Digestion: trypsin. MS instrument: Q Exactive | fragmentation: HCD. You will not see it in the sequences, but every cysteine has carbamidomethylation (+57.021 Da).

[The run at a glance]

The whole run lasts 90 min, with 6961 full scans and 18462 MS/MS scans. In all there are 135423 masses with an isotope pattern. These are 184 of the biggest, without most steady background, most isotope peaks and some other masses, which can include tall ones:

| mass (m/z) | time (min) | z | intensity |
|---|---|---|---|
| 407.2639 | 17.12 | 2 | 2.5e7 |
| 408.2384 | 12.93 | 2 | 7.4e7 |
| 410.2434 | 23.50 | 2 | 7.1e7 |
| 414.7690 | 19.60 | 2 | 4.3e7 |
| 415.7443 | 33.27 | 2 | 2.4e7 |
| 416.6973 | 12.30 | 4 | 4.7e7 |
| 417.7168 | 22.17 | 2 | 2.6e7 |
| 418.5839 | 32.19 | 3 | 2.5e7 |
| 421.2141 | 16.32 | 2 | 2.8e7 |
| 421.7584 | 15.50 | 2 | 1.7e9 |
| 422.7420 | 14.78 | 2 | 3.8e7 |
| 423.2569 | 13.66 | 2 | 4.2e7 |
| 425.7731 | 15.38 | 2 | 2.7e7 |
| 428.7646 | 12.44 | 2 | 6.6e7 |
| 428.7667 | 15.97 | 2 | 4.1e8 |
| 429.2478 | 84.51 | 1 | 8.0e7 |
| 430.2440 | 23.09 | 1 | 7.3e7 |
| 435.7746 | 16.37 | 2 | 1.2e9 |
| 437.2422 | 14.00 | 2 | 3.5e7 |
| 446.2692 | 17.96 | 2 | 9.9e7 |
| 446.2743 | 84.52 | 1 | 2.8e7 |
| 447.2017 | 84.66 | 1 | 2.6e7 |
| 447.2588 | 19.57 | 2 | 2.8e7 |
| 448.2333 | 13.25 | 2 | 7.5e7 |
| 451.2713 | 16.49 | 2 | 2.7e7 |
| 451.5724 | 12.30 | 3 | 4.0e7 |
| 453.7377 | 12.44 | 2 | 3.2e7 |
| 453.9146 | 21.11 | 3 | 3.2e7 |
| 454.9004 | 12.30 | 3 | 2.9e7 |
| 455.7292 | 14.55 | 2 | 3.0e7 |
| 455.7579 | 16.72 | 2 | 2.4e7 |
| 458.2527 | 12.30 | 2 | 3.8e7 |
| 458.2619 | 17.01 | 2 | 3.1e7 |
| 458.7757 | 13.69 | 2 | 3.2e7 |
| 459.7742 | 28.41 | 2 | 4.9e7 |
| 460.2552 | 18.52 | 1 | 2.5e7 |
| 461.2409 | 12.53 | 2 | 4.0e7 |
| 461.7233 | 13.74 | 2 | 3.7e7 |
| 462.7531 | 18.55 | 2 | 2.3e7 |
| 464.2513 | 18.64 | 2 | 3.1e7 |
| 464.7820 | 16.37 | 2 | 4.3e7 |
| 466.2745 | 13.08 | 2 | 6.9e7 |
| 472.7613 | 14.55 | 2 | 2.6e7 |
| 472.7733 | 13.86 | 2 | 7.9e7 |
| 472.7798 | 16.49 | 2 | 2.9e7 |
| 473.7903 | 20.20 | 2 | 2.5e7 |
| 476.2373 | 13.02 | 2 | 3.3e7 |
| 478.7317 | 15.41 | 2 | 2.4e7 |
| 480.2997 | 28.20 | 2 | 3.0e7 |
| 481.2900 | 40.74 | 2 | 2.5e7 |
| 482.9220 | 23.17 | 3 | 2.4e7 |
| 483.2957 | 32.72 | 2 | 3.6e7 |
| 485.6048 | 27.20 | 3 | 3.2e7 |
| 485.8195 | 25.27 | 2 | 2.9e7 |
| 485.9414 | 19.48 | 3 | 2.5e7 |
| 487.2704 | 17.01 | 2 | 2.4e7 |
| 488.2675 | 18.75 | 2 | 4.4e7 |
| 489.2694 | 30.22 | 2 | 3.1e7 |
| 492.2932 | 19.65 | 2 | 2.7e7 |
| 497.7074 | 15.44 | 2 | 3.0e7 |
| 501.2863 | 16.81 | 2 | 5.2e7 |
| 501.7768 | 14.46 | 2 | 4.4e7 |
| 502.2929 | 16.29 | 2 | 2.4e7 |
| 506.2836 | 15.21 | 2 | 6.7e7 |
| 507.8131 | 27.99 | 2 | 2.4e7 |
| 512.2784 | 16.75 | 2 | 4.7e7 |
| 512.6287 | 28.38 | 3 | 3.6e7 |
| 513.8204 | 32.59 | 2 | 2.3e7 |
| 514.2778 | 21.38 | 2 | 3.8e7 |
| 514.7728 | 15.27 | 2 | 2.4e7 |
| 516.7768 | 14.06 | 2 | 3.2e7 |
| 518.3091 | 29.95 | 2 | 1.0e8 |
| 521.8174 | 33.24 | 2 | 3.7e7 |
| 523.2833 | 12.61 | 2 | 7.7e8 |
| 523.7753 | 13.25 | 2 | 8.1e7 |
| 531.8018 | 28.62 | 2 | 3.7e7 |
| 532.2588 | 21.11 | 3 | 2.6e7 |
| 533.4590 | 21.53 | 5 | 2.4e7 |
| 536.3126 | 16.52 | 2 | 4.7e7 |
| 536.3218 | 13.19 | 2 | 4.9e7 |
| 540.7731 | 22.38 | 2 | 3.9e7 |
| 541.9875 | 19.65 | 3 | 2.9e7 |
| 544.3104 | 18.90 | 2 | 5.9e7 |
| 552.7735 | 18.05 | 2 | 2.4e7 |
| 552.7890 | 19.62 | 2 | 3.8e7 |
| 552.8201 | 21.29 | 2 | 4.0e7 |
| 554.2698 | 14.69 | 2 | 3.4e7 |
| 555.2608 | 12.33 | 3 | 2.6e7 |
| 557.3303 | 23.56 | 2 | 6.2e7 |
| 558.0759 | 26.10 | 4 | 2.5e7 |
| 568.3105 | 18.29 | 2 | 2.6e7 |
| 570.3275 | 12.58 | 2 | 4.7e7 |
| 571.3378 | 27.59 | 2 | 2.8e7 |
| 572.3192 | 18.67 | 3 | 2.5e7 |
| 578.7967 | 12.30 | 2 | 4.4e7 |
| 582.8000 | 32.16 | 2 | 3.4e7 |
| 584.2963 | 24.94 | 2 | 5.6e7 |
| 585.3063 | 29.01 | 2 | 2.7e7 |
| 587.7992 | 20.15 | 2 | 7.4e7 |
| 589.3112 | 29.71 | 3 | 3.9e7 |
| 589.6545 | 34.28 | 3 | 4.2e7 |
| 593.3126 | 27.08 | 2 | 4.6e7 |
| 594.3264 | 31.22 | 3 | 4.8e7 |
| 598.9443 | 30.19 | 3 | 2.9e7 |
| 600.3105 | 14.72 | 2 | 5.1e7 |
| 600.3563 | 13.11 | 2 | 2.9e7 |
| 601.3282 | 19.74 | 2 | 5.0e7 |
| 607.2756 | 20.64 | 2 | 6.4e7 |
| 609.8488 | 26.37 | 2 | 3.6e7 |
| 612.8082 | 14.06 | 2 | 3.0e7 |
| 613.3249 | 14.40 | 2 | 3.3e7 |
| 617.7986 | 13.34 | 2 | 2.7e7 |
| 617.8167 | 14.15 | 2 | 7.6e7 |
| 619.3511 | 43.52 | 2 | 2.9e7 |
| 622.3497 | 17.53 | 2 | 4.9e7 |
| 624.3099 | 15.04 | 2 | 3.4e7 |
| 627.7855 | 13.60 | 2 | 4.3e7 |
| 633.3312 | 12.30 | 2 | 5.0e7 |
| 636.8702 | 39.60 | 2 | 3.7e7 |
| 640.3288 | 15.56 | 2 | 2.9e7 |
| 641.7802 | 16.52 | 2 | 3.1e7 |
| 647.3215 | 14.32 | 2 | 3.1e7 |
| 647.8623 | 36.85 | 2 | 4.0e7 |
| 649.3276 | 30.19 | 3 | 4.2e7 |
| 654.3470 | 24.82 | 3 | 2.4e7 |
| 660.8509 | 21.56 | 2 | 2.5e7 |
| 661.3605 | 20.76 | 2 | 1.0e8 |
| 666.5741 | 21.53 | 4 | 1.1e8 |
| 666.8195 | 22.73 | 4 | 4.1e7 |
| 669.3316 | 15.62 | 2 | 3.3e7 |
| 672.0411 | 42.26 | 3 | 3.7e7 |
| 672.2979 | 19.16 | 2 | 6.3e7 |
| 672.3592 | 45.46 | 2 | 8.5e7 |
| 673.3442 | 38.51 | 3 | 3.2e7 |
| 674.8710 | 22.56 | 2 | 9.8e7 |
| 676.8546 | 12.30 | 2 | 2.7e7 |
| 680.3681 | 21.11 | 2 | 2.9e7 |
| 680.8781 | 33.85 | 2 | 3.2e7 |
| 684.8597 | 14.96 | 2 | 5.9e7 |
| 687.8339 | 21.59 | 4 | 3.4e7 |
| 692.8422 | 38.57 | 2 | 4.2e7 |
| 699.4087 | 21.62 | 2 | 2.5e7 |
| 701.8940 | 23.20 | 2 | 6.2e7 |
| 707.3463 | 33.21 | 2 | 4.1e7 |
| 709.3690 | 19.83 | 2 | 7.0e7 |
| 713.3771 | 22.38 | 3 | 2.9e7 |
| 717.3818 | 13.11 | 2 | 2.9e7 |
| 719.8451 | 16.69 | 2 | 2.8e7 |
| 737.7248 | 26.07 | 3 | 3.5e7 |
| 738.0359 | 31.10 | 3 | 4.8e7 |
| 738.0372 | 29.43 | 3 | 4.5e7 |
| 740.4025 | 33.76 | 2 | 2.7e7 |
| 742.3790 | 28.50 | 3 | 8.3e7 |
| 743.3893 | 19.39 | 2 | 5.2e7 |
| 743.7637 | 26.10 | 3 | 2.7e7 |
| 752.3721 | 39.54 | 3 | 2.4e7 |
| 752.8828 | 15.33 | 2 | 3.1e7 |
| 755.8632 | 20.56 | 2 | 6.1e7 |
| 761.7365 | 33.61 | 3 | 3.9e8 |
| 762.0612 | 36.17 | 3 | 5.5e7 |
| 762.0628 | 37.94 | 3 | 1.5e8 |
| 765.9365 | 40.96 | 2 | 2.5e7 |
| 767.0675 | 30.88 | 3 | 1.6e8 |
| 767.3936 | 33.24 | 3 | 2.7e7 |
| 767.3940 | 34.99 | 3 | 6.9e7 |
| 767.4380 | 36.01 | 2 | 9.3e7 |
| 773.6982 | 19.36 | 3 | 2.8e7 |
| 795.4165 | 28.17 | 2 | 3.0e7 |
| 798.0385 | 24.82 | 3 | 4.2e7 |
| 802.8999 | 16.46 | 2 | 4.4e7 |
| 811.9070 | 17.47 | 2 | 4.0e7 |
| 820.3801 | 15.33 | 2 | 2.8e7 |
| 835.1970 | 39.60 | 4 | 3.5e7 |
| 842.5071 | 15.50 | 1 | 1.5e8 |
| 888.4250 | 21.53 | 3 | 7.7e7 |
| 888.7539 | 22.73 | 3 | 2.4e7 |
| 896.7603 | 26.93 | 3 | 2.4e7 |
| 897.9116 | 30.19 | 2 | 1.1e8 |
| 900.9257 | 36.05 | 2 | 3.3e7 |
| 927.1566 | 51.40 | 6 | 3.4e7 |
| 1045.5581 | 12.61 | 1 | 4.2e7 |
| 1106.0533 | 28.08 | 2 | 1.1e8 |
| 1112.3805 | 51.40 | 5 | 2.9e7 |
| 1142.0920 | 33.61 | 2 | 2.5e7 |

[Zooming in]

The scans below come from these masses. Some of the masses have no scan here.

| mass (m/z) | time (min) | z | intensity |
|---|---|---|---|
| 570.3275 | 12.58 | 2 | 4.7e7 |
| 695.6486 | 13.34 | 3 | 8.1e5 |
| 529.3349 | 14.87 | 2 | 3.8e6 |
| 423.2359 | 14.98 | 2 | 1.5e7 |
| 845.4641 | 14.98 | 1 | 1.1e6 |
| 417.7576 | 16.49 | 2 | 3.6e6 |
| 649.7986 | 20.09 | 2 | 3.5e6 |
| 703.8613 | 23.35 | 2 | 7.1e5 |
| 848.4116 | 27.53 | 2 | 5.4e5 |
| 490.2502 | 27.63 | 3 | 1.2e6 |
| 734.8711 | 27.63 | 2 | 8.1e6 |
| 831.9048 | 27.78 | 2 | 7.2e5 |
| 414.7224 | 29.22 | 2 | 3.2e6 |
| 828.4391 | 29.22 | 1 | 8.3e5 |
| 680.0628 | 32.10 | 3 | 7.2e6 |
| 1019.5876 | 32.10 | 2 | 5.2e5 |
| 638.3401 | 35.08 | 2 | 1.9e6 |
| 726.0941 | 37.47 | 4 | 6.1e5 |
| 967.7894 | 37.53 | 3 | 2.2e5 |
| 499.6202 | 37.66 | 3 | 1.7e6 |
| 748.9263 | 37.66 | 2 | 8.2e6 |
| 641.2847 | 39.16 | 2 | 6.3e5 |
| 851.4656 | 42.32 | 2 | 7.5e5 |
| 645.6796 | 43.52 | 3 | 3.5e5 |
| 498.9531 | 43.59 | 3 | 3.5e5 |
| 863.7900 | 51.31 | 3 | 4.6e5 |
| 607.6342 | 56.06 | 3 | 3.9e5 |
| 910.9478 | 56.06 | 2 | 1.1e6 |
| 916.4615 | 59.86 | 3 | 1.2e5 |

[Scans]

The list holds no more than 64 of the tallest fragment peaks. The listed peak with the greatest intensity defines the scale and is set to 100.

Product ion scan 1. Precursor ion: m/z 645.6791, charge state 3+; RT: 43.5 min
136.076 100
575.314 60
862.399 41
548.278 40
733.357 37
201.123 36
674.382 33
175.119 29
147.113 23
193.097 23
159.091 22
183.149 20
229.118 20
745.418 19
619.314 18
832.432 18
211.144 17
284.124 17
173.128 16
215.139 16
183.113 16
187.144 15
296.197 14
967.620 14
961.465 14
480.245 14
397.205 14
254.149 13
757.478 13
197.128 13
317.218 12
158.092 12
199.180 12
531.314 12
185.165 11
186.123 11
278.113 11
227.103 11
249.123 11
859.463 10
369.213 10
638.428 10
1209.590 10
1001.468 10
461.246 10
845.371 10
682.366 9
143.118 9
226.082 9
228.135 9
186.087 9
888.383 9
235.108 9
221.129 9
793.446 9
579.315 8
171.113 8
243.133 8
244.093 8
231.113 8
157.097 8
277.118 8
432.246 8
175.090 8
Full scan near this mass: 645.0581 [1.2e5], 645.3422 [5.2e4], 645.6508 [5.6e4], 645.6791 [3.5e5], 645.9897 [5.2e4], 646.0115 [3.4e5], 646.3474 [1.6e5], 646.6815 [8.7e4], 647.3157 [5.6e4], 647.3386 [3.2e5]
Interpreted peaks:
- 136.076: imm(Y)
- 147.113: y1+
- 193.097: a2+
- 317.218: y3+
- 432.246: y4+
- 531.314: y5+
- 757.478: y7+
- 967.620: y9+
Interpretation: GYSSNSGNISPLLIVDGLK as its M+1 isotope
Chance of being right: 60%
Other contenders: GYSSNSGN[Deamidated]ISPLLIVDGLK, 10%; GYSSN[Deamidated]SGNISPLLIVDGLK, 10%

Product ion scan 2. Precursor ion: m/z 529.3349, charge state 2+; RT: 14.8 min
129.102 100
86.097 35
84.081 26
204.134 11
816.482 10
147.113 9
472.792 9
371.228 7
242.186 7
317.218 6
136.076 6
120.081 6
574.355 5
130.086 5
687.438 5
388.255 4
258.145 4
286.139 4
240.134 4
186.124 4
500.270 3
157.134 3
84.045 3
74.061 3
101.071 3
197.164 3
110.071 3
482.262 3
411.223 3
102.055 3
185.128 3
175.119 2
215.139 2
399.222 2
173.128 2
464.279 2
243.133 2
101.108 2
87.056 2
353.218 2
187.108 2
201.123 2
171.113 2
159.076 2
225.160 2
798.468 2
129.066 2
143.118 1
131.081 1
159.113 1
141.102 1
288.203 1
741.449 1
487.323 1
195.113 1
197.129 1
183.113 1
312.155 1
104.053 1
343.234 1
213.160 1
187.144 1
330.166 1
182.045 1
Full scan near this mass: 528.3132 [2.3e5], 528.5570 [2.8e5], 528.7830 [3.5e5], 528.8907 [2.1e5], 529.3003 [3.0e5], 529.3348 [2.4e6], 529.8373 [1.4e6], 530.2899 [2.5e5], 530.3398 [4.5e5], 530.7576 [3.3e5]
Interpreted peaks:
- 84.045: imm(E-H2O)
- 84.081: imm(K-NH3)
- 86.097: imm(L/I)
- 101.108: imm(K)
- 102.055: imm(E)
- 129.102: y1-H2O+
- 130.086: y1-NH3+
- 147.113: y1+
- 186.124: y2-H2O+
- 187.108: y2-NH3+
- 204.134: y2+
- 225.160: b2-NH3+
- 240.134: int SVA-H2O
- 242.186: b2+
- 258.145: int SVA
- 312.155: int EIS-H2O
- 317.218: y3+
- 330.166: int EIS
- 343.234: a3+
- 353.218: b3-H2O+
- 371.228: b3+
- 388.255: y4+
- 464.279: y9-NH3++
- 472.792: y9++
- 487.323: y5+
- 574.355: y6+
- 687.438: y7+
- 741.449: b7+
- 798.468: y8-H2O+
- 816.482: y8+
Interpretation: IKEISVAIGK
Chance of being right: 99%
Other contenders: nothing close

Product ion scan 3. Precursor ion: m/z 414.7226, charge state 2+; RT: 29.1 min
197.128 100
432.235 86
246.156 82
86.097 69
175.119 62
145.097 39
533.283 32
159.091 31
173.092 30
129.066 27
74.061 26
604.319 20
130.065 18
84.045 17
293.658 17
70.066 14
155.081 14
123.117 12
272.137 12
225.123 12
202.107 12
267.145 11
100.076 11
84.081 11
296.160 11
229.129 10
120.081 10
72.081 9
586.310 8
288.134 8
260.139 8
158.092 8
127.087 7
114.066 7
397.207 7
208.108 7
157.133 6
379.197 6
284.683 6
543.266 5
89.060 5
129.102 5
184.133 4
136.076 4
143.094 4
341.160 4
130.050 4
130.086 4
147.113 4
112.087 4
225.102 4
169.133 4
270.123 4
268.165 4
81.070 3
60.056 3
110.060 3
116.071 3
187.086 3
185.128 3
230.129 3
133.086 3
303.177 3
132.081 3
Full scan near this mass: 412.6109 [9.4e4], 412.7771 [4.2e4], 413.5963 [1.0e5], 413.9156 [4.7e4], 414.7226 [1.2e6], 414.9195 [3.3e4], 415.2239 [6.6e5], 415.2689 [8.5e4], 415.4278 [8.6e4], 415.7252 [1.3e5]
Interpreted peaks:
- 74.061: imm(T)
- 84.045: a1+
- 86.097: imm(L/I)
- 112.087: imm(R-NH3)
- 145.097: int AT-CO
- 155.081: int AT-H2O
- 157.133: int IA-CO
- 158.092: y1-NH3+
- 159.091: imm(W)
- 173.092: int AT
- 175.119: y1+
- 185.128: int IA
- 197.128: a2+
- 225.123: b2+
- 229.129: y2-NH3+
- 246.156: y2+
- 260.139: int TW-CO
- 267.145: y4++
- 268.165: a3+
- 270.123: int TW-H2O
- 288.134: int TW
- 293.658: y5-H2O++
- 296.160: b3+
- 379.197: b4-H2O+
- 397.207: b4+
- 432.235: y3+
- 533.283: y4+
- 586.310: y5-H2O+
- 604.319: y5+
Interpretation: [Gln->pyro-Glu]-QIATWAR
Chance of being right: 98%
Other contenders: nothing close

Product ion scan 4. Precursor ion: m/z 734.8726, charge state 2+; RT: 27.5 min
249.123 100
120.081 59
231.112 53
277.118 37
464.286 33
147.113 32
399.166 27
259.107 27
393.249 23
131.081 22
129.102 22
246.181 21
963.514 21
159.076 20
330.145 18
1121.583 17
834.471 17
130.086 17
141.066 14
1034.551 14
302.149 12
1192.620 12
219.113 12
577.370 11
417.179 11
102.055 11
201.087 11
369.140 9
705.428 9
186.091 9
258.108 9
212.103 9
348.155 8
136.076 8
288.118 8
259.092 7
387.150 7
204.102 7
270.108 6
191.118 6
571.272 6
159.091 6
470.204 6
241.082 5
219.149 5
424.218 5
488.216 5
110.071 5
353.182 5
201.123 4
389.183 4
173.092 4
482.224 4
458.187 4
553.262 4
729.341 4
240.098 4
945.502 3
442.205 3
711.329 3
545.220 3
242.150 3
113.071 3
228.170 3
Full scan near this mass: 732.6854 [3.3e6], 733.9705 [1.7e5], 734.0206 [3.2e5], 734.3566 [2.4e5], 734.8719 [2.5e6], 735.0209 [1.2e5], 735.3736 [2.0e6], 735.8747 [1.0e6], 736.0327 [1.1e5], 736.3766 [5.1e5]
Interpreted peaks:
- 102.055: a1+
- 120.081: imm(F)
- 129.102: y1-H2O+
- 130.086: y1-NH3+
- 131.081: int AS-CO
- 141.066: int AS-H2O
- 147.113: y1+
- 159.076: int AS
- 173.092: int AE-CO
- 191.118: int FA-CO
- 201.087: int AE
- 219.113: int FA
- 228.170: y2-H2O+
- 240.098: int EQ-H2O
- 241.082: int EE-H2O
- 242.150: int QI
- 246.181: y2+
- 249.123: a2+
- 258.108: int EQ
- 259.092: int EE
- 259.107: b2-H2O+
- 270.108: int SAE-H2O
- 277.118: b2+
- 288.118: int SAE
- 330.145: b3-H2O+
- 348.155: b3+
- 369.140: int EEQ-H2O
- 387.150: int EEQ
- 393.249: y3+
- 417.179: b4-H2O+
- 458.187: int AEEQ
- 464.286: y4+
- 488.216: b5-H2O+
- 577.370: y5+
- 705.428: y6+
- 834.471: y7+
- 945.502: y8-H2O+
- 963.514: y8+
- 1034.551: y9+
- 1121.583: y10+
- 1192.620: y11+
Interpretation: EFASAEEQIAFVK
Chance of being right: 99%
Other contenders: nothing close

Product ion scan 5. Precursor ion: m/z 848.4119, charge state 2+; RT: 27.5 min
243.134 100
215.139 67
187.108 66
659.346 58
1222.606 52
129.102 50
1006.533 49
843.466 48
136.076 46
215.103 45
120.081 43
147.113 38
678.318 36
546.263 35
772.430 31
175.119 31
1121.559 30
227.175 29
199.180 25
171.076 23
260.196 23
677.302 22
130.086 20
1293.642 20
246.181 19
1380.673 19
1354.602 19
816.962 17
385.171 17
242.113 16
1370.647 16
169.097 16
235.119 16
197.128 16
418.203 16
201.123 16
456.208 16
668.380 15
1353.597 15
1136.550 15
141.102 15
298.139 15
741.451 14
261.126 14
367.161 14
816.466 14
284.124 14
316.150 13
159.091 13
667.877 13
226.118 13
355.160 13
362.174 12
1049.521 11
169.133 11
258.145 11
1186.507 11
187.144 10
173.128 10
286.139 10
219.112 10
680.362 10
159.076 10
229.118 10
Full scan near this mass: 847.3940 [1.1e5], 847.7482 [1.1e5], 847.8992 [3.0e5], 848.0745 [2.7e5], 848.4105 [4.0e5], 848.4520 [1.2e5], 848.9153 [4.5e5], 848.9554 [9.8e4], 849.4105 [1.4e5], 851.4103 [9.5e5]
Interpreted peaks:
- 136.076: imm(Y)
- 175.119: y1+
- 187.108: a2+
- 215.103: b2+
- 298.139: b3-H2O+
- 316.150: b3+
- 385.171: b4-H2O+
- 418.203: y3+
- 456.208: b5-H2O+
- 546.263: y4+
- 659.346: y5+
- 772.430: y6+
- 843.466: y7+
- 1006.533: y8+
- 1121.559: y9+
- 1222.606: y10+
- 1293.642: y11+
- 1380.673: y12+
Interpretation: DVTSATDYAILQNER
Chance of being right: 99%
Other contenders: nothing close

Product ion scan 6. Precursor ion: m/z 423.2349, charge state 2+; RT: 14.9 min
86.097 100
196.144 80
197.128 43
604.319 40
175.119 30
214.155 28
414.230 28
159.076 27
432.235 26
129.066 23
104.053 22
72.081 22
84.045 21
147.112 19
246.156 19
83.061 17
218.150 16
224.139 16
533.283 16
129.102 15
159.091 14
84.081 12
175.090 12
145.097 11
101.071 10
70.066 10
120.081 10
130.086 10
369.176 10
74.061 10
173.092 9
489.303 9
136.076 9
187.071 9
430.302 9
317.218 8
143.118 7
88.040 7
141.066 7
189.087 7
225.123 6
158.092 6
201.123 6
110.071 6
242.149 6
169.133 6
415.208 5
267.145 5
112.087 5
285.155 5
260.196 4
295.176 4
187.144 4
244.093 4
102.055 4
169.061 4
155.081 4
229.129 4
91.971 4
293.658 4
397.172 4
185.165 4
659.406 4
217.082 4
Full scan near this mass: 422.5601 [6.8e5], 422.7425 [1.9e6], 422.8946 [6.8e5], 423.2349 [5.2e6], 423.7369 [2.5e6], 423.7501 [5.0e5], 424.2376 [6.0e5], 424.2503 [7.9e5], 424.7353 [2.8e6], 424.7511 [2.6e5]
Against scan 3, this peptide measures about 17.02 Da heavier. Shared peaks include scan 3's y1+, y2+, y3+, y4+, y4++ and y5+. Shifted by that mass: that scan's b2+ to 242.149, b4+ to 414.230.
Interpreted peaks:
- 74.061: imm(T)
- 84.045: imm(Q-NH3)
- 86.097: imm(L/I)
- 101.071: a1+
- 112.087: imm(R-NH3)
- 145.097: int AT-CO
- 155.081: int AT-H2O
- 158.092: y1-NH3+
- 159.091: imm(W)
- 173.092: int AT
- 175.119: y1+
- 214.155: a2+
- 224.139: b2-H2O+
- 225.123: b2-NH3+
- 229.129: y2-NH3+
- 242.149: b2+
- 246.156: y2+
- 267.145: y4++
- 293.658: y5-H2O++
- 295.176: b3-H2O+
- 414.230: b4+
- 415.208: y3-NH3+
- 432.235: y3+
- 533.283: y4+
- 604.319: y5+
Interpretation: QIATWAR
Chance of being right: 99%
Other contenders: nothing close

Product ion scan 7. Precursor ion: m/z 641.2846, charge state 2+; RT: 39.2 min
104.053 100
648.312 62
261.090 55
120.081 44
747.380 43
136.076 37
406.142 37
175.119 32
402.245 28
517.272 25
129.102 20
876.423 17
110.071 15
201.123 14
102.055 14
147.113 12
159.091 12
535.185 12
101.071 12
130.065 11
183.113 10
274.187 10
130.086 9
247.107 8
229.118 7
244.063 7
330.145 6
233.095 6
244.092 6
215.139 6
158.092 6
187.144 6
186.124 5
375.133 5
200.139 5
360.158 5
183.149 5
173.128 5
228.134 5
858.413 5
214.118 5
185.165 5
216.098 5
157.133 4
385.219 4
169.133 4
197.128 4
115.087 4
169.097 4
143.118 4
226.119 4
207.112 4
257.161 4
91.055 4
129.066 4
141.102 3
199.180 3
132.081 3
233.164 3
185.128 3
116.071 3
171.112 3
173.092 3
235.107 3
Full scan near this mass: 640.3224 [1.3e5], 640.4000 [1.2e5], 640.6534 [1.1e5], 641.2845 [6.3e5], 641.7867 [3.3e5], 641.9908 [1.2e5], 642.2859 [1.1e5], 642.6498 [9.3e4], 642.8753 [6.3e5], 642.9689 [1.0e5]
Interpreted peaks:
- 101.071: imm(Q)
- 102.055: imm(E)
- 104.053: imm(M)
- 136.076: imm(Y)
- 158.092: y1-NH3+
- 175.119: y1+
- 200.139: int QV-CO
- 201.123: int EV-CO
- 216.098: int DQ-CO
- 228.134: int QV
- 229.118: int EV
- 233.095: int ME-CO
- 244.092: int DQ
- 247.107: a2+
- 257.161: y2-NH3+
- 261.090: int ME
- 274.187: y2+
- 360.158: int MEV
- 375.133: int MDQ
- 385.219: y3-NH3+
- 402.245: y3+
- 406.142: b3+
- 517.272: y4+
- 535.185: b4+
- 648.312: y5+
- 747.380: y6+
- 858.413: y7-H2O+
- 876.423: y7+
Interpretation: [Gln->pyro-Glu]-QYMEVMDQVR
Chance of being right: 99%
Other contenders: nothing close

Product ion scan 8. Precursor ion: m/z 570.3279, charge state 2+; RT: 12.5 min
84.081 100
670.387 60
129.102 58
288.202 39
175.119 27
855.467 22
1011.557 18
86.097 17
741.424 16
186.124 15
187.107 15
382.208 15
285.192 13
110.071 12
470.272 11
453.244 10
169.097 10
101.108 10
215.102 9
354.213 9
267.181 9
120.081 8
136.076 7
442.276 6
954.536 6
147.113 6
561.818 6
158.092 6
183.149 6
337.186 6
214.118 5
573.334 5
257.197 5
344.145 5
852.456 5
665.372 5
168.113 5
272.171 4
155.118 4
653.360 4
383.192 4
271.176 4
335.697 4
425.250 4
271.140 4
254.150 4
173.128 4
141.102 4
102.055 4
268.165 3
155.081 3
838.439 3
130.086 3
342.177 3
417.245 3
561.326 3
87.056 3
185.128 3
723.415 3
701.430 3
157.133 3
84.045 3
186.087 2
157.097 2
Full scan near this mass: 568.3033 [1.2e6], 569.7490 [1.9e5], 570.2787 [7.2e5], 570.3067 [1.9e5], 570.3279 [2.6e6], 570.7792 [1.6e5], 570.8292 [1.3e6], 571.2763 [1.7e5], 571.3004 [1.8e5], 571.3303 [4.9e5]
Interpreted peaks:
- 84.045: imm(E-H2O)
- 84.081: imm(K-NH3)
- 86.097: imm(L/I)
- 87.056: imm(N)
- 101.108: a1+
- 102.055: imm(E)
- 129.102: int GV-CO
- 155.081: int PG
- 157.097: int GV
- 158.092: y1-NH3+
- 168.113: b2-H2O+
- 169.097: b2-NH3+
- 175.119: y1+
- 186.087: int NA
- 186.124: b2+
- 214.118: int VN
- 254.150: int PGV
- 257.197: a3+
- 267.181: b3-H2O+
- 268.165: b3-NH3+
- 271.140: int GVN
- 271.176: y2-NH3+
- 285.192: b3+
- 288.202: y2+
- 335.697: y6++
- 342.177: int GVNA
- 382.208: b4-NH3+
- 383.192: int PGVE
- 417.245: y3+
- 442.276: a5+
- 453.244: b5-NH3+
- 470.272: b5+
- 561.326: parent-H2O++
- 561.818: parent-NH3++
- 573.334: y5+
- 653.360: y6-NH3+
- 670.387: y6+
- 723.415: b8+
- 741.424: y7+
- 838.439: y8-NH3+
- 852.456: b9+
- 855.467: y8+
- 954.536: y9+
- 1011.557: y10+
Interpretation: KGVNAPGVEIR
Chance of being right: 90%
Other contenders: nothing close

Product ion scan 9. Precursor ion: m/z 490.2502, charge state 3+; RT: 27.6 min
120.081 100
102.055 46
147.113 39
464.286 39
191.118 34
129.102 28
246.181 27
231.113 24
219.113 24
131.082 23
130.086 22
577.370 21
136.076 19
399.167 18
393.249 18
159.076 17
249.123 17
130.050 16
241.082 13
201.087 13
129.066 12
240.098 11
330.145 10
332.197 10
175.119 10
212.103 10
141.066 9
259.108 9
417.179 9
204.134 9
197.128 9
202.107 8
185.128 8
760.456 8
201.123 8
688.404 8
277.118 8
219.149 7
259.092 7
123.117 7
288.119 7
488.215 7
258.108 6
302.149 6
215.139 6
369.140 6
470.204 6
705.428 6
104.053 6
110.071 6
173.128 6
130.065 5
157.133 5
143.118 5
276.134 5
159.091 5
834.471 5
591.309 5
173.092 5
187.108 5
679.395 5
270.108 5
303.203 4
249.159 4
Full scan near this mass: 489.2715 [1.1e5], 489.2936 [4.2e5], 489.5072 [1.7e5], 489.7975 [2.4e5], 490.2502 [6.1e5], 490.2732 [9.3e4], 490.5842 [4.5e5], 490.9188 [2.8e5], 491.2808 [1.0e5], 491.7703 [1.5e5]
Same neutral mass as scan 4, in a different charge state and at about the same time. Recurring here: scan 4's b2+, y1+, y2+, y3+, y4+, y5+, y6+ and y7+.
Interpreted peaks:
- 102.055: a1+
- 120.081: imm(F)
- 129.102: y1-H2O+
- 130.086: y1-NH3+
- 131.082: int AS-CO
- 141.066: int AS-H2O
- 147.113: y1+
- 157.133: int IA-CO
- 159.076: int AS
- 173.092: int AE-CO
- 185.128: int IA
- 191.118: int FA-CO
- 197.128: y3++
- 201.087: int AE
- 219.113: int FA
- 240.098: int EQ-H2O
- 241.082: int EE-H2O
- 246.181: y2+
- 249.123: a2+
- 258.108: int EQ
- 259.092: int EE
- 259.108: b2-H2O+
- 270.108: int SAE-H2O
- 277.118: b2+
- 288.119: int SAE
- 330.145: b3-H2O+
- 332.197: int IAF
- 393.249: y3+
- 417.179: b4-H2O+
- 464.286: y4+
- 488.215: b5-H2O+
- 577.370: y5+
- 688.404: y6-NH3+
- 705.428: y6+
- 834.471: y7+
Interpretation: EFASAEEQIAFVK
Chance of being right: 99%
Other contenders: nothing close

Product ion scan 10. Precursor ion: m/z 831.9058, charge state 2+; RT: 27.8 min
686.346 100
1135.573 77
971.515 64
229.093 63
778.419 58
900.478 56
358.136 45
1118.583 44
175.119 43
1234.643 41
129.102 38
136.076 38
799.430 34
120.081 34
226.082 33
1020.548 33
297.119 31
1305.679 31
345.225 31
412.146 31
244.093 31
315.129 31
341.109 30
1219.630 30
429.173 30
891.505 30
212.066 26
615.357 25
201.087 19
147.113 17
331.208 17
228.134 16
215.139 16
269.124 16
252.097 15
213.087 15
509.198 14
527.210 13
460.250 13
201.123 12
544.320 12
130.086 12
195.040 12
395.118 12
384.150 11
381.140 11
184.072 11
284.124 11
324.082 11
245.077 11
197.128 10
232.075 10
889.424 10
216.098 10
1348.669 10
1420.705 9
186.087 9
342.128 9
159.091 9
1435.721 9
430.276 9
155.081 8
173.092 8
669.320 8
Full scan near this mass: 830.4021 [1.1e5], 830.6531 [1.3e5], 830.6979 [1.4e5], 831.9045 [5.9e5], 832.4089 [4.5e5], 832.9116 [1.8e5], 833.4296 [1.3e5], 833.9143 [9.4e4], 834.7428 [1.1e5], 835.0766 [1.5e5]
Interpreted peaks:
- 136.076: imm(Y)
- 173.092: int EA-CO
- 175.119: y1+
- 186.087: int AN
- 201.087: int EA
- 212.066: b2-NH3+
- 216.098: int NE-CO
- 226.082: int NE-H2O
- 229.093: b2+
- 244.093: int NE
- 245.077: int DE
- 297.119: int NEA-H2O
- 315.129: int NEA
- 331.208: y3+
- 341.109: b3-NH3+
- 358.136: b3+
- 412.146: b4-NH3+
- 429.173: b4+
- 430.276: y4+
- 544.320: y5+
- 615.357: y6+
- 778.419: y7+
- 891.505: y8+
- 1020.548: y9+
- 1135.573: y10+
- 1234.643: y11+
- 1305.679: y12+
Interpretation: NNEAVDEIYANVGVR
Chance of being right: 99%
Other contenders: nothing close

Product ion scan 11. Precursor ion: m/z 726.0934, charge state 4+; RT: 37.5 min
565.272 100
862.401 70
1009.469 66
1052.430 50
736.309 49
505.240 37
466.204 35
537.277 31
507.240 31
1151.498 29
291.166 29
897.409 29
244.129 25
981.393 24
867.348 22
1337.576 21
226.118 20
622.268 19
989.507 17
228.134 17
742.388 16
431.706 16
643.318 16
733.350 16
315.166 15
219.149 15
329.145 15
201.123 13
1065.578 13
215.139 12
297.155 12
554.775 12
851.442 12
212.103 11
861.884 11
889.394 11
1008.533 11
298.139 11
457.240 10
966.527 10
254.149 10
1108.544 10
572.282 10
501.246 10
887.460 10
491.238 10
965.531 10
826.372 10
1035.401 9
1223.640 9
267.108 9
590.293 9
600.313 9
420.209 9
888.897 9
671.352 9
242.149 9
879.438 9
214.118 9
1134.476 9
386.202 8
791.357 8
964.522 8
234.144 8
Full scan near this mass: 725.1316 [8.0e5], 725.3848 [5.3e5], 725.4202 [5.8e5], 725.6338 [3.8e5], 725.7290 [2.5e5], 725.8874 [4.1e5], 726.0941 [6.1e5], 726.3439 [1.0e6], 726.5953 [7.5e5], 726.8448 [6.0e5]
Interpreted peaks:
- 214.118: int AAA
- 234.144: y2+
- 242.149: int VAA
- 244.129: int DK
- 267.108: int EH
- 291.166: y3+
- 298.139: int PAE
- 315.166: int ADK
- 329.145: b3+
- 386.202: int AADK
- 420.209: y4+
- 431.706: b8++
- 466.204: b4+
- 501.246: int ADKW
- 505.240: b9++
- 507.240: y5+
- 537.277: a5+
- 554.775: b10++
- 565.272: b5+
- 590.293: b11++
- 622.268: y6+
- 736.309: y7+
- 826.372: y15++
- 861.884: y16++
- 862.401: b8+
- 867.348: y8+
- 888.897: y17-NH3++
- 889.394: y17-NH3++ iso1
- 897.409: y17++
- 981.393: y9+
- 1009.469: b9+
- 1035.401: y10-NH3+
- 1052.430: y10+
- 1108.544: b10+
- 1134.476: y11-NH3+
- 1151.498: y11+
- 1337.576: y12+
Interpretation: AQEHVPAEFVAAADKWVANMNDSEGSK
Chance of being right: 99%
Other contenders: nothing close

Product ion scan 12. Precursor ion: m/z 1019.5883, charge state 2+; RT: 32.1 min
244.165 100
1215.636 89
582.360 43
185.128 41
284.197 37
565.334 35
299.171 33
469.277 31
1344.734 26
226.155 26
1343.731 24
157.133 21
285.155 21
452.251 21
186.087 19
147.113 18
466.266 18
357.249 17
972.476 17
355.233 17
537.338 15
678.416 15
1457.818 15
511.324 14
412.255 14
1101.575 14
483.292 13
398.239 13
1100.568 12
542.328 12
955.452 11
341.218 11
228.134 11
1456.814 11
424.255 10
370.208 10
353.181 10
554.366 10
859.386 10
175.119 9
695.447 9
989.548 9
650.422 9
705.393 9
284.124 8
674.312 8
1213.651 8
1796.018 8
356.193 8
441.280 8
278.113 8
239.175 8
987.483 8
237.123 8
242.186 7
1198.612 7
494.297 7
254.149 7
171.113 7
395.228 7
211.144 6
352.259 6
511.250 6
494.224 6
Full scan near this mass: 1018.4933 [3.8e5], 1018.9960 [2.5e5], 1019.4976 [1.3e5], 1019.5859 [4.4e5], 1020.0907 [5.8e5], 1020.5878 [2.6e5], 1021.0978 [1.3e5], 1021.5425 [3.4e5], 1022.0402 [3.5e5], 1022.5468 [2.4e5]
Interpreted peaks:
- 147.113: y1+
- 157.133: a2+
- 171.113: int VA
- 185.128: b2+
- 186.087: int AN
- 211.144: int LP
- 226.155: y2-H2O+
- 228.134: int NL
- 242.186: int LK
- 244.165: y2+
- 278.113: int NY
- 284.124: int PEG
- 284.197: b3+
- 285.155: int VAN
- 299.171: int ANL
- 341.218: int NLL
- 355.233: b4+
- 357.249: y3+
- 398.239: int IVAN
- 412.255: int ANLL
- 441.280: a5+
- 452.251: b5-NH3+
- 469.277: b5+
- 511.250: int PEGLN
- 542.328: y5+
- 554.366: a6+
- 565.334: b6-NH3+
- 582.360: b6+
- 674.312: int PEGLNY
- 678.416: b7-NH3+
- 695.447: b7+
- 705.393: y6+
- 989.548: y9+
- 1100.568: y10-H2O+
- 1101.575: y10-H2O+ iso1
- 1198.612: y11-NH3+
- 1215.636: y11+
- 1343.731: y12+
- 1344.734: y12+ iso1
- 1456.814: y13+
- 1457.818: y13+ iso1
Interpretation: AIVANLLKPEGLNYGQLPK
Chance of being right: 99%
Other contenders: nothing close

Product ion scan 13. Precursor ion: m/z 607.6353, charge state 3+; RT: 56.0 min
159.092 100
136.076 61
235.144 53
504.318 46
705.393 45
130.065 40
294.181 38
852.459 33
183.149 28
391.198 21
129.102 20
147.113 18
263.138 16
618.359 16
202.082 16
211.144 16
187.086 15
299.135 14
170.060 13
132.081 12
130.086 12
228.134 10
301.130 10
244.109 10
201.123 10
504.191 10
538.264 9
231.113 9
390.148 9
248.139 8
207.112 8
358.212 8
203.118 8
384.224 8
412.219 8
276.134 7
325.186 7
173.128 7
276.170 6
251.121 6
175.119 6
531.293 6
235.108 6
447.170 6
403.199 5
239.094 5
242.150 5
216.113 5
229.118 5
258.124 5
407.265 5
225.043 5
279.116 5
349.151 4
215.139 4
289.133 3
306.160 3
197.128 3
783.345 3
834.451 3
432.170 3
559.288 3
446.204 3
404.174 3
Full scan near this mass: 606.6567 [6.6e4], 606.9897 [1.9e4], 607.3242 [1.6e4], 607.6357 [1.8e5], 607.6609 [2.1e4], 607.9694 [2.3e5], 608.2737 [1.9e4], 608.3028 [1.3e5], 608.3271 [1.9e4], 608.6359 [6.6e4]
Interpreted peaks:
- 129.102: y1-H2O+
- 130.086: y1-NH3+
- 136.076: imm(Y)
- 147.113: y1+
- 159.092: imm(W)
- 183.149: int PI-CO
- 202.082: int SN
- 207.112: int FS-CO
- 211.144: int PI
- 216.113: int GW-CO
- 228.134: int VQ
- 235.108: int FS
- 235.144: a2+
- 244.109: int GW
- 248.139: int QF-CO
- 251.121: int FM-CO
- 263.138: b2+
- 276.134: int QF
- 276.170: y2-H2O+
- 279.116: int FM
- 294.181: y2+
- 299.135: int SNP
- 301.130: int GGW
- 325.186: int NPI
- 349.151: int FSN
- 358.212: int PIF
- 391.198: b3+
- 407.265: y3+
- 412.219: int SNPI
- 432.170: int MGGW
- 446.204: int FSNP
- 504.318: y4+
- 538.264: b4+
- 618.359: y5+
- 705.393: y6+
- 783.345: b7+
- 834.451: y7-H2O+
- 852.459: y7+
Interpretation: YVQFMGGWFSNPIFK
Chance of being right: 99%
Other contenders: nothing close

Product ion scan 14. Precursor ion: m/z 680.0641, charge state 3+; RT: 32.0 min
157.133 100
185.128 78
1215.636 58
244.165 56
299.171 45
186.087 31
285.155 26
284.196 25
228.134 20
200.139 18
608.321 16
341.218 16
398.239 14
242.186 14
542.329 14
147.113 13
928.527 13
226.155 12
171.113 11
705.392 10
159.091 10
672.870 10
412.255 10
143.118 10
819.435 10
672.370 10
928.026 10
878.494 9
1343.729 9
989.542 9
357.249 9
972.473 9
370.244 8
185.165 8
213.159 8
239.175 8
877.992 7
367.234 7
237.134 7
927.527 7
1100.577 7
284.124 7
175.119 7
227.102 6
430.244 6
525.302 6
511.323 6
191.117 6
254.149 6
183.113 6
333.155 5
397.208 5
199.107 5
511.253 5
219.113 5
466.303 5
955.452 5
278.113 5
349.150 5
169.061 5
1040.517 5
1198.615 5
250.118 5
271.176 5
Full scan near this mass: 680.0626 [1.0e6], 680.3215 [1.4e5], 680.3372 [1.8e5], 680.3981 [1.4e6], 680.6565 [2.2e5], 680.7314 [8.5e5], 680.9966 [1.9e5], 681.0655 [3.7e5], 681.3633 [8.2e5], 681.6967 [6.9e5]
The same neutral mass as scan 12, in a different charge state and at about the same time. Recurring here: scan 12's y1+, y2+, y3+, y5+, y6+, y9+, y11+ and y12+.
Interpreted peaks:
- 143.118: int VA-CO
- 147.113: y1+
- 157.133: a2+
- 171.113: int VA
- 185.128: b2+
- 185.165: int IV-CO
- 186.087: int AN
- 199.107: int PE-CO
- 200.139: int NL-CO
- 213.159: int IV
- 226.155: y2-H2O+
- 227.102: int PE
- 228.134: int NL
- 242.186: int LK
- 244.165: y2+
- 250.118: int NY-CO
- 278.113: int NY
- 284.124: int PEG
- 284.196: b3+
- 285.155: int VAN
- 299.171: int ANL
- 341.218: int NLL
- 349.150: int YGQ
- 357.249: y3+
- 397.208: int PEGL
- 398.239: int IVAN
- 412.255: int ANLL
- 511.253: int PEGLN
- 525.302: y5-NH3+
- 542.329: y5+
- 608.321: y11++
- 672.370: y12++
- 672.870: y12++ iso1
- 705.392: y6+
- 819.435: y7+
- 877.992: y16++
- 878.494: y16++ iso1
- 927.527: y17++
- 928.026: y17++ iso1
- 928.527: y17++ iso2
- 989.542: y9+
- 1100.577: y10-H2O+
- 1198.615: y11-NH3+
- 1215.636: y11+
- 1343.729: y12+
Interpretation: AIVANLLKPEGLNYGQLPK
Chance of being right: 99%
Other contenders: nothing close

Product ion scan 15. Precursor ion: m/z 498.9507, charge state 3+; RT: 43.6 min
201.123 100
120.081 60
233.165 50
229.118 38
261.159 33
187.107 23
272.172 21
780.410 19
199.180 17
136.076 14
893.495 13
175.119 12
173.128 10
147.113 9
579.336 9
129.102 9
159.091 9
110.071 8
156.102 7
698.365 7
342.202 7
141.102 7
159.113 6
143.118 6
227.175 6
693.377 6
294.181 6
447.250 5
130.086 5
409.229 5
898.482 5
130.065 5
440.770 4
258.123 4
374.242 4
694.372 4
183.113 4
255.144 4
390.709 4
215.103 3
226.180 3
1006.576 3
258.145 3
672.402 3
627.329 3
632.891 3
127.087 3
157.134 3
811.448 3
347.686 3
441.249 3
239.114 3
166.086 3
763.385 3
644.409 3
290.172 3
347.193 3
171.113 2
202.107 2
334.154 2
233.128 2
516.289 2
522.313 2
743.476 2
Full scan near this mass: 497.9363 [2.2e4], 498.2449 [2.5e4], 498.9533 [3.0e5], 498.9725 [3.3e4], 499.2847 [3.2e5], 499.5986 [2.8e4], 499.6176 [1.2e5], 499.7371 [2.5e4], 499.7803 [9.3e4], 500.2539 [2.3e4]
Interpreted peaks:
- 110.071: imm(H)
- 120.081: imm(F)
- 143.118: int GL-CO
- 171.113: int GL
- 175.119: y1+
- 199.180: int IL-CO
- 201.123: a2+
- 227.175: int IL
- 229.118: b2+
- 233.165: int LF-CO
- 255.144: y2-NH3+
- 261.159: int LF
- 272.172: y2+
- 290.172: y5++
- 342.202: b3+
- 347.193: y6++
- 374.242: int ILF
- 390.709: y7++
- 409.229: y3+
- 447.250: y8++
- 522.313: y4+
- 579.336: y5+
- 693.377: y6+
- 763.385: y7-NH3+
- 780.410: y7+
- 893.495: y8+
- 1006.576: y9+
Interpretation: DILFIISNGLHPR
Chance of being right: 90%
Other contenders: nothing close

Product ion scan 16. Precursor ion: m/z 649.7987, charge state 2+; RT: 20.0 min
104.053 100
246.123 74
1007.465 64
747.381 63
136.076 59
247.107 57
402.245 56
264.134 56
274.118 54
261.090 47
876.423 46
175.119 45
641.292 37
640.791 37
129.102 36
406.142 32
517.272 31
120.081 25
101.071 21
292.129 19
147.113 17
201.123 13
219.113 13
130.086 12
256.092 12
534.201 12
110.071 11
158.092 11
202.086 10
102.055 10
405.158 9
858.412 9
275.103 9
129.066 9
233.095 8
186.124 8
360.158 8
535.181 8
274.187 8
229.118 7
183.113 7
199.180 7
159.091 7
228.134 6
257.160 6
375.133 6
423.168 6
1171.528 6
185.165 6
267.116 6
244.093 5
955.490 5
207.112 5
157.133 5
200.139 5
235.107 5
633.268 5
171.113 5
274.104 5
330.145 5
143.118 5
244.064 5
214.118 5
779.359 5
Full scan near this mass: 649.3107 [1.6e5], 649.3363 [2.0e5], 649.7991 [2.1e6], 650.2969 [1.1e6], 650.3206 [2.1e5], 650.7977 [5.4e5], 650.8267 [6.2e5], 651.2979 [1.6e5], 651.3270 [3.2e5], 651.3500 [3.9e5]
Compared with scan 7, this peptide measures about 17.03 Da heavier. The peaks in common include that scan's y1+, y2+, y3+, y4+, y6+ and y7+. Moved by the same mass: that scan's b3+ to 423.168.
Interpreted peaks:
- 101.071: a1+
- 102.055: imm(E)
- 104.053: imm(M)
- 136.076: imm(Y)
- 158.092: y1-NH3+
- 175.119: y1+
- 200.139: int QV-CO
- 201.123: int EV-CO
- 228.134: int QV
- 229.118: int EV
- 233.095: int ME-CO
- 244.093: int DQ
- 257.160: y2-NH3+
- 261.090: int ME
- 264.134: a2+
- 274.118: b2-H2O+
- 274.187: y2+
- 275.103: b2-NH3+
- 292.129: b2+
- 360.158: int MEV
- 375.133: int MDQ
- 402.245: y3+
- 405.158: b3-H2O+
- 406.142: b3-NH3+
- 423.168: b3+
- 517.272: y4+
- 534.201: b4-H2O+
- 535.181: b4-NH3+
- 633.268: b5-H2O+
- 640.791: parent-H2O++
- 641.292: parent-H2O++ iso1
- 747.381: y6+
- 858.412: y7-H2O+
- 876.423: y7+
- 1007.465: y8+
Interpretation: QYMEVMDQVR
Chance of being right: 99%
Other contenders: nothing close

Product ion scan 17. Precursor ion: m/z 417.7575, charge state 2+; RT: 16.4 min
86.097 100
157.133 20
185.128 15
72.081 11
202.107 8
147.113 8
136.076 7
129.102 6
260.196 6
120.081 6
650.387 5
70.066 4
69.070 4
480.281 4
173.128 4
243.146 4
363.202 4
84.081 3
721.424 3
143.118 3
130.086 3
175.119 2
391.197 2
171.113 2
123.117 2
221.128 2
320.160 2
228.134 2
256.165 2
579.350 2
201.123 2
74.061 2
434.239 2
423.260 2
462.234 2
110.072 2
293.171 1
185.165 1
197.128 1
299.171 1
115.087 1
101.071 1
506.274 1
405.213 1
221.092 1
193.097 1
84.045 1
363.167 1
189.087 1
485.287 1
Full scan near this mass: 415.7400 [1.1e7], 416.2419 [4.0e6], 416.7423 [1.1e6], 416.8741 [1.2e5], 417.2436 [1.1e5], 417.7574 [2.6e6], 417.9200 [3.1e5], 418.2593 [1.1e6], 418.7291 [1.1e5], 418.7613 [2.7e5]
Interpreted peaks:
- 72.081: imm(V)
- 84.081: imm(K-NH3)
- 86.097: imm(L/I)
- 129.102: y1-H2O+
- 130.086: y1-NH3+
- 136.076: imm(Y)
- 143.118: int AV-CO
- 147.113: y1+
- 157.133: a2+
- 171.113: int AV
- 185.128: b2+
- 193.097: int GY-CO
- 221.092: int GY
- 228.134: int AVG
- 256.165: b3+
- 260.196: y2+
- 299.171: int AAVG
- 320.160: int VGY
- 391.197: int AVGY
- 423.260: y3+
- 480.281: y4+
- 579.350: y5+
- 650.387: y6+
- 721.424: y7+
Interpretation: IAAVGYIK
Chance of being right: 98%
Other contenders: nothing close

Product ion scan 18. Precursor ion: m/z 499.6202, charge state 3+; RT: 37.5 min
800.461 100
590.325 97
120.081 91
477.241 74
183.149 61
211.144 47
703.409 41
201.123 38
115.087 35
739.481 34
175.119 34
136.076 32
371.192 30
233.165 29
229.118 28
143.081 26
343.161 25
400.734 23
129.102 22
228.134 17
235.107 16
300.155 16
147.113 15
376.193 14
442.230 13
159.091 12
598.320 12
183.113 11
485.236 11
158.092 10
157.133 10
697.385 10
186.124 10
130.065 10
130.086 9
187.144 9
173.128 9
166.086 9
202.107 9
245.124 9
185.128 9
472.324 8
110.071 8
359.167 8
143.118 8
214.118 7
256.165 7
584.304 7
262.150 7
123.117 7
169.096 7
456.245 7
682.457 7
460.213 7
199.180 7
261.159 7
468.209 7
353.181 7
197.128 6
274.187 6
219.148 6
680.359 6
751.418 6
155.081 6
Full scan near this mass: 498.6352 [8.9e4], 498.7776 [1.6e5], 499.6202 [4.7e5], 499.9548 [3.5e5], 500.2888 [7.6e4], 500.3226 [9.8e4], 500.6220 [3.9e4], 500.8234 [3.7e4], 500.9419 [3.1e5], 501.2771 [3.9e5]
Interpreted peaks:
- 115.087: a2+
- 143.081: b2+
- 157.133: int AI-CO
- 158.092: y1-NH3+
- 175.119: y1+
- 183.149: int PL-CO
- 185.128: int AI
- 186.124: int NV-CO
- 197.128: int VP
- 201.123: int ID-CO
- 211.144: int PL
- 214.118: int NV
- 228.134: int LN
- 229.118: int ID
- 245.124: y2-NH3+
- 256.165: b3+
- 262.150: y2+
- 300.155: int AID
- 343.161: int DLN
- 353.181: b4-H2O+
- 359.167: y3-NH3+
- 371.192: b4+
- 376.193: y3+
- 400.734: y7++
- 442.230: int DLNV
- 456.245: int IDLN
- 460.213: y4-NH3+
- 477.241: y4+
- 590.325: y5+
- 598.320: b6+
- 680.359: b7-NH3+
- 697.385: b7+
- 703.409: y6+
- 800.461: y7+
Interpretation: AAIDLNVPLITNSR
Chance of being right: 99%
Other contenders: nothing close

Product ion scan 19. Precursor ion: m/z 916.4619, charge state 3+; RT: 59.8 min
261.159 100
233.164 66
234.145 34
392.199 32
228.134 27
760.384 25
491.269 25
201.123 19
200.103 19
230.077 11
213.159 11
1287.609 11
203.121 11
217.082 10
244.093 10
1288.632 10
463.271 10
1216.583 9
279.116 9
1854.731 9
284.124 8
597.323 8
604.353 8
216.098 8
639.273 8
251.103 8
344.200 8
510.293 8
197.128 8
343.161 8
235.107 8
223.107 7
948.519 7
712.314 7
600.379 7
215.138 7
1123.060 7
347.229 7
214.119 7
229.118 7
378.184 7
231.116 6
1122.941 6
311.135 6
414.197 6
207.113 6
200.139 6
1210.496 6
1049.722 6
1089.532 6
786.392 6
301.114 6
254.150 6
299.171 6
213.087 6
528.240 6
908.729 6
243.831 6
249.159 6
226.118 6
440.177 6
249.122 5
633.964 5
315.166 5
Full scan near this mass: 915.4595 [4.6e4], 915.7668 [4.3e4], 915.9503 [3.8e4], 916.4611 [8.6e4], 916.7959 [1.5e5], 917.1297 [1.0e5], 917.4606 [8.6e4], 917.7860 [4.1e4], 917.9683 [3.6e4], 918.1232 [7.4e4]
Interpreted peaks:
- 200.103: int QA
- 200.139: int NL-CO
- 201.123: int IS
- 203.121: int MV-CO
- 213.159: int VI
- 214.119: int NV
- 216.098: int QD-CO
- 217.082: int SE
- 223.107: int YS-CO
- 228.134: int NL
- 230.077: int DN
- 231.116: int MV
- 233.164: a2+
- 234.145: y2+
- 244.093: int QD
- 251.103: int YS
- 261.159: b2+
- 279.116: int FM
- 299.171: int VQA
- 301.114: int ADN
- 343.161: int DNL
- 344.200: int MVI
- 347.229: y3+
- 378.184: int FMV
- 392.199: b3+
- 414.197: int ADNL
- 463.271: a4+
- 491.269: b4+
- 510.293: y4+
- 597.323: y5+
- 604.353: b5+
- 760.384: y6+
- 1216.583: y10+
- 1287.609: y11+
Interpretation: LFMVISEADNLVQAQDNVYSYLSK
Chance of being right: 90%
Other contenders: nothing close

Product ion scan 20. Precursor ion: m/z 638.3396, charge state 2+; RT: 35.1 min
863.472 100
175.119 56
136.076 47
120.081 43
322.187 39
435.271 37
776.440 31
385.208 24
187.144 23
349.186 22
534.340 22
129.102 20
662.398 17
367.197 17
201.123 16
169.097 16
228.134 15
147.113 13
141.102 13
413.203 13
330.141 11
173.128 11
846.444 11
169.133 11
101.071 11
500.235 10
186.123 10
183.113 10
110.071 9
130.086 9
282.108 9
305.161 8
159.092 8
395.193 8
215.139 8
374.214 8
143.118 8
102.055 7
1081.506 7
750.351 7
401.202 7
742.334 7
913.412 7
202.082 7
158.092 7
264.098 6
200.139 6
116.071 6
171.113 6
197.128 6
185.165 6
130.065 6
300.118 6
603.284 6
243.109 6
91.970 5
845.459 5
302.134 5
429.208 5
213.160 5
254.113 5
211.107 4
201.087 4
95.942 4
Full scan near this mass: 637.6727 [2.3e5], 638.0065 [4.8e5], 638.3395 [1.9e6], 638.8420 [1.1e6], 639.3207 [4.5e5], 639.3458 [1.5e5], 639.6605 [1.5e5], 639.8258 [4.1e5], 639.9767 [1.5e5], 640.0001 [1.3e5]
Interpreted peaks: no assignments
Interpretation: no confident match

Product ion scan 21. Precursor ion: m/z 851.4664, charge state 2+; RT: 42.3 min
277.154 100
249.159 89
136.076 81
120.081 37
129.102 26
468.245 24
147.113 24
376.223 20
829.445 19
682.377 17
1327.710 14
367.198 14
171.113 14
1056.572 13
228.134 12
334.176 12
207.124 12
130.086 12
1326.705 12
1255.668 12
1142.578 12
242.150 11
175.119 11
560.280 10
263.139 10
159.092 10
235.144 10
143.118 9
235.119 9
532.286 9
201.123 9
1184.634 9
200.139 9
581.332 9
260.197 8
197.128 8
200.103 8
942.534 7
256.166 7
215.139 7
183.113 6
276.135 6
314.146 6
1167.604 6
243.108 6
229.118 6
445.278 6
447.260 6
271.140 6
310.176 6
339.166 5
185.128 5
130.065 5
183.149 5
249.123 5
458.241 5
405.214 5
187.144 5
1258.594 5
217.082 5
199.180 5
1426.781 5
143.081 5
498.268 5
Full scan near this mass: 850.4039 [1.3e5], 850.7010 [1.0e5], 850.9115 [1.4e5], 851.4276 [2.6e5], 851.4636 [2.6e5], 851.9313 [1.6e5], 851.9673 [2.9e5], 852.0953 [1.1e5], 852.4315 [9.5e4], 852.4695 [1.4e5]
Interpreted peaks:
- 120.081: imm(F)
- 129.102: y1-H2O+
- 130.086: y1-NH3+
- 136.076: imm(Y)
- 143.081: int AA
- 143.118: int VA-CO
- 147.113: y1+
- 171.113: int VA
- 187.144: int TI-CO
- 197.128: int TI-H2O
- 200.103: int AQ
- 200.139: int NL-CO
- 215.139: int TI
- 228.134: int NL
- 235.144: int YV-CO
- 242.150: int VAA
- 243.108: int QN
- 249.123: int FT
- 249.159: a2+
- 263.139: int YV
- 271.140: int AAQ
- 277.154: b2+
- 310.176: y2+
- 314.146: int AQN
- 334.176: int YVA
- 367.198: y3+
- 376.223: b3+
- 405.214: int YVAA
- 447.260: b4+
- 468.245: y4+
- 581.332: y5+
- 682.377: y6+
- 829.445: y7+
- 942.534: y8+
- 1056.572: y9+
- 1167.604: y10-NH3+
- 1184.634: y10+
- 1255.668: y11+
- 1326.705: y12+
- 1327.710: y12+ iso1
Interpretation: LYVAAQNLFTITGYK
Chance of being right: 75%
Other contenders: nothing close

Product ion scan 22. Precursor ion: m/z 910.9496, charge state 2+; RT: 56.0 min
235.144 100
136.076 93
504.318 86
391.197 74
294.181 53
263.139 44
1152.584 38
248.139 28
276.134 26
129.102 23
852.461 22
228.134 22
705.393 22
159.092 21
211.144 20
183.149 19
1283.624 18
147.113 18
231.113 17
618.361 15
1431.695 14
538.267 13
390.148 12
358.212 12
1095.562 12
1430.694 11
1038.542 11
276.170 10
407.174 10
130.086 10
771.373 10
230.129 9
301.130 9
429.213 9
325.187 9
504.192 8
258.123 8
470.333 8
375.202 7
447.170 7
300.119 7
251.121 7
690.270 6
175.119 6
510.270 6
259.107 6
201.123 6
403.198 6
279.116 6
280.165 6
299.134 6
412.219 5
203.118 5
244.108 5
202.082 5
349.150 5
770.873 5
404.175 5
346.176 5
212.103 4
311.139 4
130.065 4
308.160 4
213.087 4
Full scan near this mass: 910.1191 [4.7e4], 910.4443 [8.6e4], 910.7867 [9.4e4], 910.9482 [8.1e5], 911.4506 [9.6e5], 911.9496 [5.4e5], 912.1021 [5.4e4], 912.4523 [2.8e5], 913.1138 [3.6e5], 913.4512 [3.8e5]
Same neutral mass as scan 13, in a different charge state and at about the same time. Recurring here: that scan's b3+, b4+, y1+, y2+, y4+, y5+, y6+ and y7+.
Interpreted peaks:
- 129.102: y1-H2O+
- 130.086: y1-NH3+
- 136.076: imm(Y)
- 147.113: y1+
- 159.092: imm(W)
- 183.149: int PI-CO
- 202.082: int SN
- 211.144: int PI
- 212.103: int NP
- 228.134: int VQ
- 235.144: a2+
- 244.108: int GW
- 248.139: int QF-CO
- 251.121: int FM-CO
- 263.139: b2+
- 276.134: int QF
- 276.170: y2-H2O+
- 279.116: int FM
- 294.181: y2+
- 299.134: int SNP
- 301.130: int GGW
- 325.187: int NPI
- 349.150: int FSN
- 358.212: int PIF
- 375.202: int VQF
- 391.197: b3+
- 407.174: int QFM
- 412.219: int SNPI
- 504.318: y4+
- 510.270: a4+
- 538.267: b4+
- 618.361: y5+
- 705.393: y6+
- 770.873: y13-H2O++
- 771.373: y13-NH3++
- 852.461: y7+
- 1038.542: y8+
- 1095.562: y9+
- 1152.584: y10+
- 1283.624: y11+
- 1430.694: y12+
- 1431.695: y12+ iso1
Interpretation: YVQFMGGWFSNPIFK
Chance of being right: 99%
Other contenders: nothing close

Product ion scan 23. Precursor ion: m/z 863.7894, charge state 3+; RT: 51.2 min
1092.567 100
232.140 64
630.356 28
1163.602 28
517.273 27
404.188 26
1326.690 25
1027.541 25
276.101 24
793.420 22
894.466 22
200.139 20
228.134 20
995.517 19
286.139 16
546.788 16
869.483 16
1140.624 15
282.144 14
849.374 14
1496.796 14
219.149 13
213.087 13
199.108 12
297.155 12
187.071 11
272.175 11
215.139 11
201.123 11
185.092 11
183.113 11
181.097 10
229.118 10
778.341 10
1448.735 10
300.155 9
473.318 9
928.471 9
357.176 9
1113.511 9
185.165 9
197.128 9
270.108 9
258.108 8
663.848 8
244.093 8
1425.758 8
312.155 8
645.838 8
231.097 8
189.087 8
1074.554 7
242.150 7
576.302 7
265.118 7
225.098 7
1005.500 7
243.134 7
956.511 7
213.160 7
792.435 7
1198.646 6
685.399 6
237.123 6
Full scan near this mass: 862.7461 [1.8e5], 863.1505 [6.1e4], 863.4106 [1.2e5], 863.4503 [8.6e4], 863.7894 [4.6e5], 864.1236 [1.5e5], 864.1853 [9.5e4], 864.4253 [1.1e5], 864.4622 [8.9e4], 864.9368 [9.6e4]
Interpreted peaks:
- 181.097: int PT-H2O
- 183.113: int SL-H2O
- 185.165: int VL-CO
- 187.071: int GE
- 189.087: b2+
- 199.108: int PT
- 201.123: int SL
- 213.160: int VL
- 225.098: int SH
- 229.118: int EV
- 232.140: y2+
- 237.123: int TY-CO
- 265.118: int TY
- 282.144: int LGE-H2O
- 286.139: int GEV
- 300.155: int LGE
- 357.176: int GEVA
- 404.188: y4+
- 517.273: y5+
- 546.788: y10++
- 576.302: int PTTYL
- 630.356: y6+
- 663.848: b13++
- 793.420: y7+
- 894.466: y8+
- 928.471: b9+
- 995.517: y9+
- 1027.541: b10+
- 1074.554: y10-H2O+
- 1092.567: y10+
- 1140.624: b11+
- 1163.602: y11+
- 1326.690: b13+
- 1425.758: b14+
- 1448.735: y14+
- 1496.796: b15+
Interpretation: TSTTSLLSHVLGEVAPTTYLIGDGR as its M+1 isotope
Chance of being right: 99%
Other contenders: nothing close

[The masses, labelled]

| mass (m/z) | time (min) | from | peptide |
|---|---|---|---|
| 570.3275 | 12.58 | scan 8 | KGVNAPGVEIR |
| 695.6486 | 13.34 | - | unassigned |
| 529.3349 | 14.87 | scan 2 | IKEISVAIGK |
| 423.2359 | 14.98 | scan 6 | QIATWAR |
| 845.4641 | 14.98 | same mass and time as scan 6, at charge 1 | QIATWAR |
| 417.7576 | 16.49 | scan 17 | IAAVGYIK |
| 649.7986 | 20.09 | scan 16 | QYMEVMDQVR |
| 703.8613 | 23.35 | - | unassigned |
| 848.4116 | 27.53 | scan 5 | DVTSATDYAILQNER |
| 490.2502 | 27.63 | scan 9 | EFASAEEQIAFVK |
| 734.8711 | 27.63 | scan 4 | EFASAEEQIAFVK |
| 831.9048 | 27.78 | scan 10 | NNEAVDEIYANVGVR |
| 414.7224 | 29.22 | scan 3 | [Gln->pyro-Glu]-QIATWAR |
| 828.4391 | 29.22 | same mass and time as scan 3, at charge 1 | [Gln->pyro-Glu]-QIATWAR |
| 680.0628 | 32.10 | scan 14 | AIVANLLKPEGLNYGQLPK |
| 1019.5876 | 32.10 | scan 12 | AIVANLLKPEGLNYGQLPK |
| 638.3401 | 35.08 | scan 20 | unassigned |
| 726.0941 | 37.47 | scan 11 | AQEHVPAEFVAAADKWVANMNDSEGSK |
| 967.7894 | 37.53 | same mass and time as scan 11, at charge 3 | AQEHVPAEFVAAADKWVANMNDSEGSK |
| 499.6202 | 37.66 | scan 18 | AAIDLNVPLITNSR |
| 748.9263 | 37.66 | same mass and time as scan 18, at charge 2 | AAIDLNVPLITNSR |
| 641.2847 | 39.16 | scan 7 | [Gln->pyro-Glu]-QYMEVMDQVR |
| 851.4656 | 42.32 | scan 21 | LYVAAQNLFTITGYK (uncertain) |
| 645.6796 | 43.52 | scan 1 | GYSSNSGNISPLLIVDGLK as its M+1 isotope (uncertain) |
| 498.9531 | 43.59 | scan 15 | DILFIISNGLHPR |
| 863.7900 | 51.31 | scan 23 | TSTTSLLSHVLGEVAPTTYLIGDGR as its M+1 isotope |
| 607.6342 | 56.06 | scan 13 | YVQFMGGWFSNPIFK |
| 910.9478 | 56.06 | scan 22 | YVQFMGGWFSNPIFK |
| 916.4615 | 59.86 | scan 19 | LFMVISEADNLVQAQDNVYSYLSK |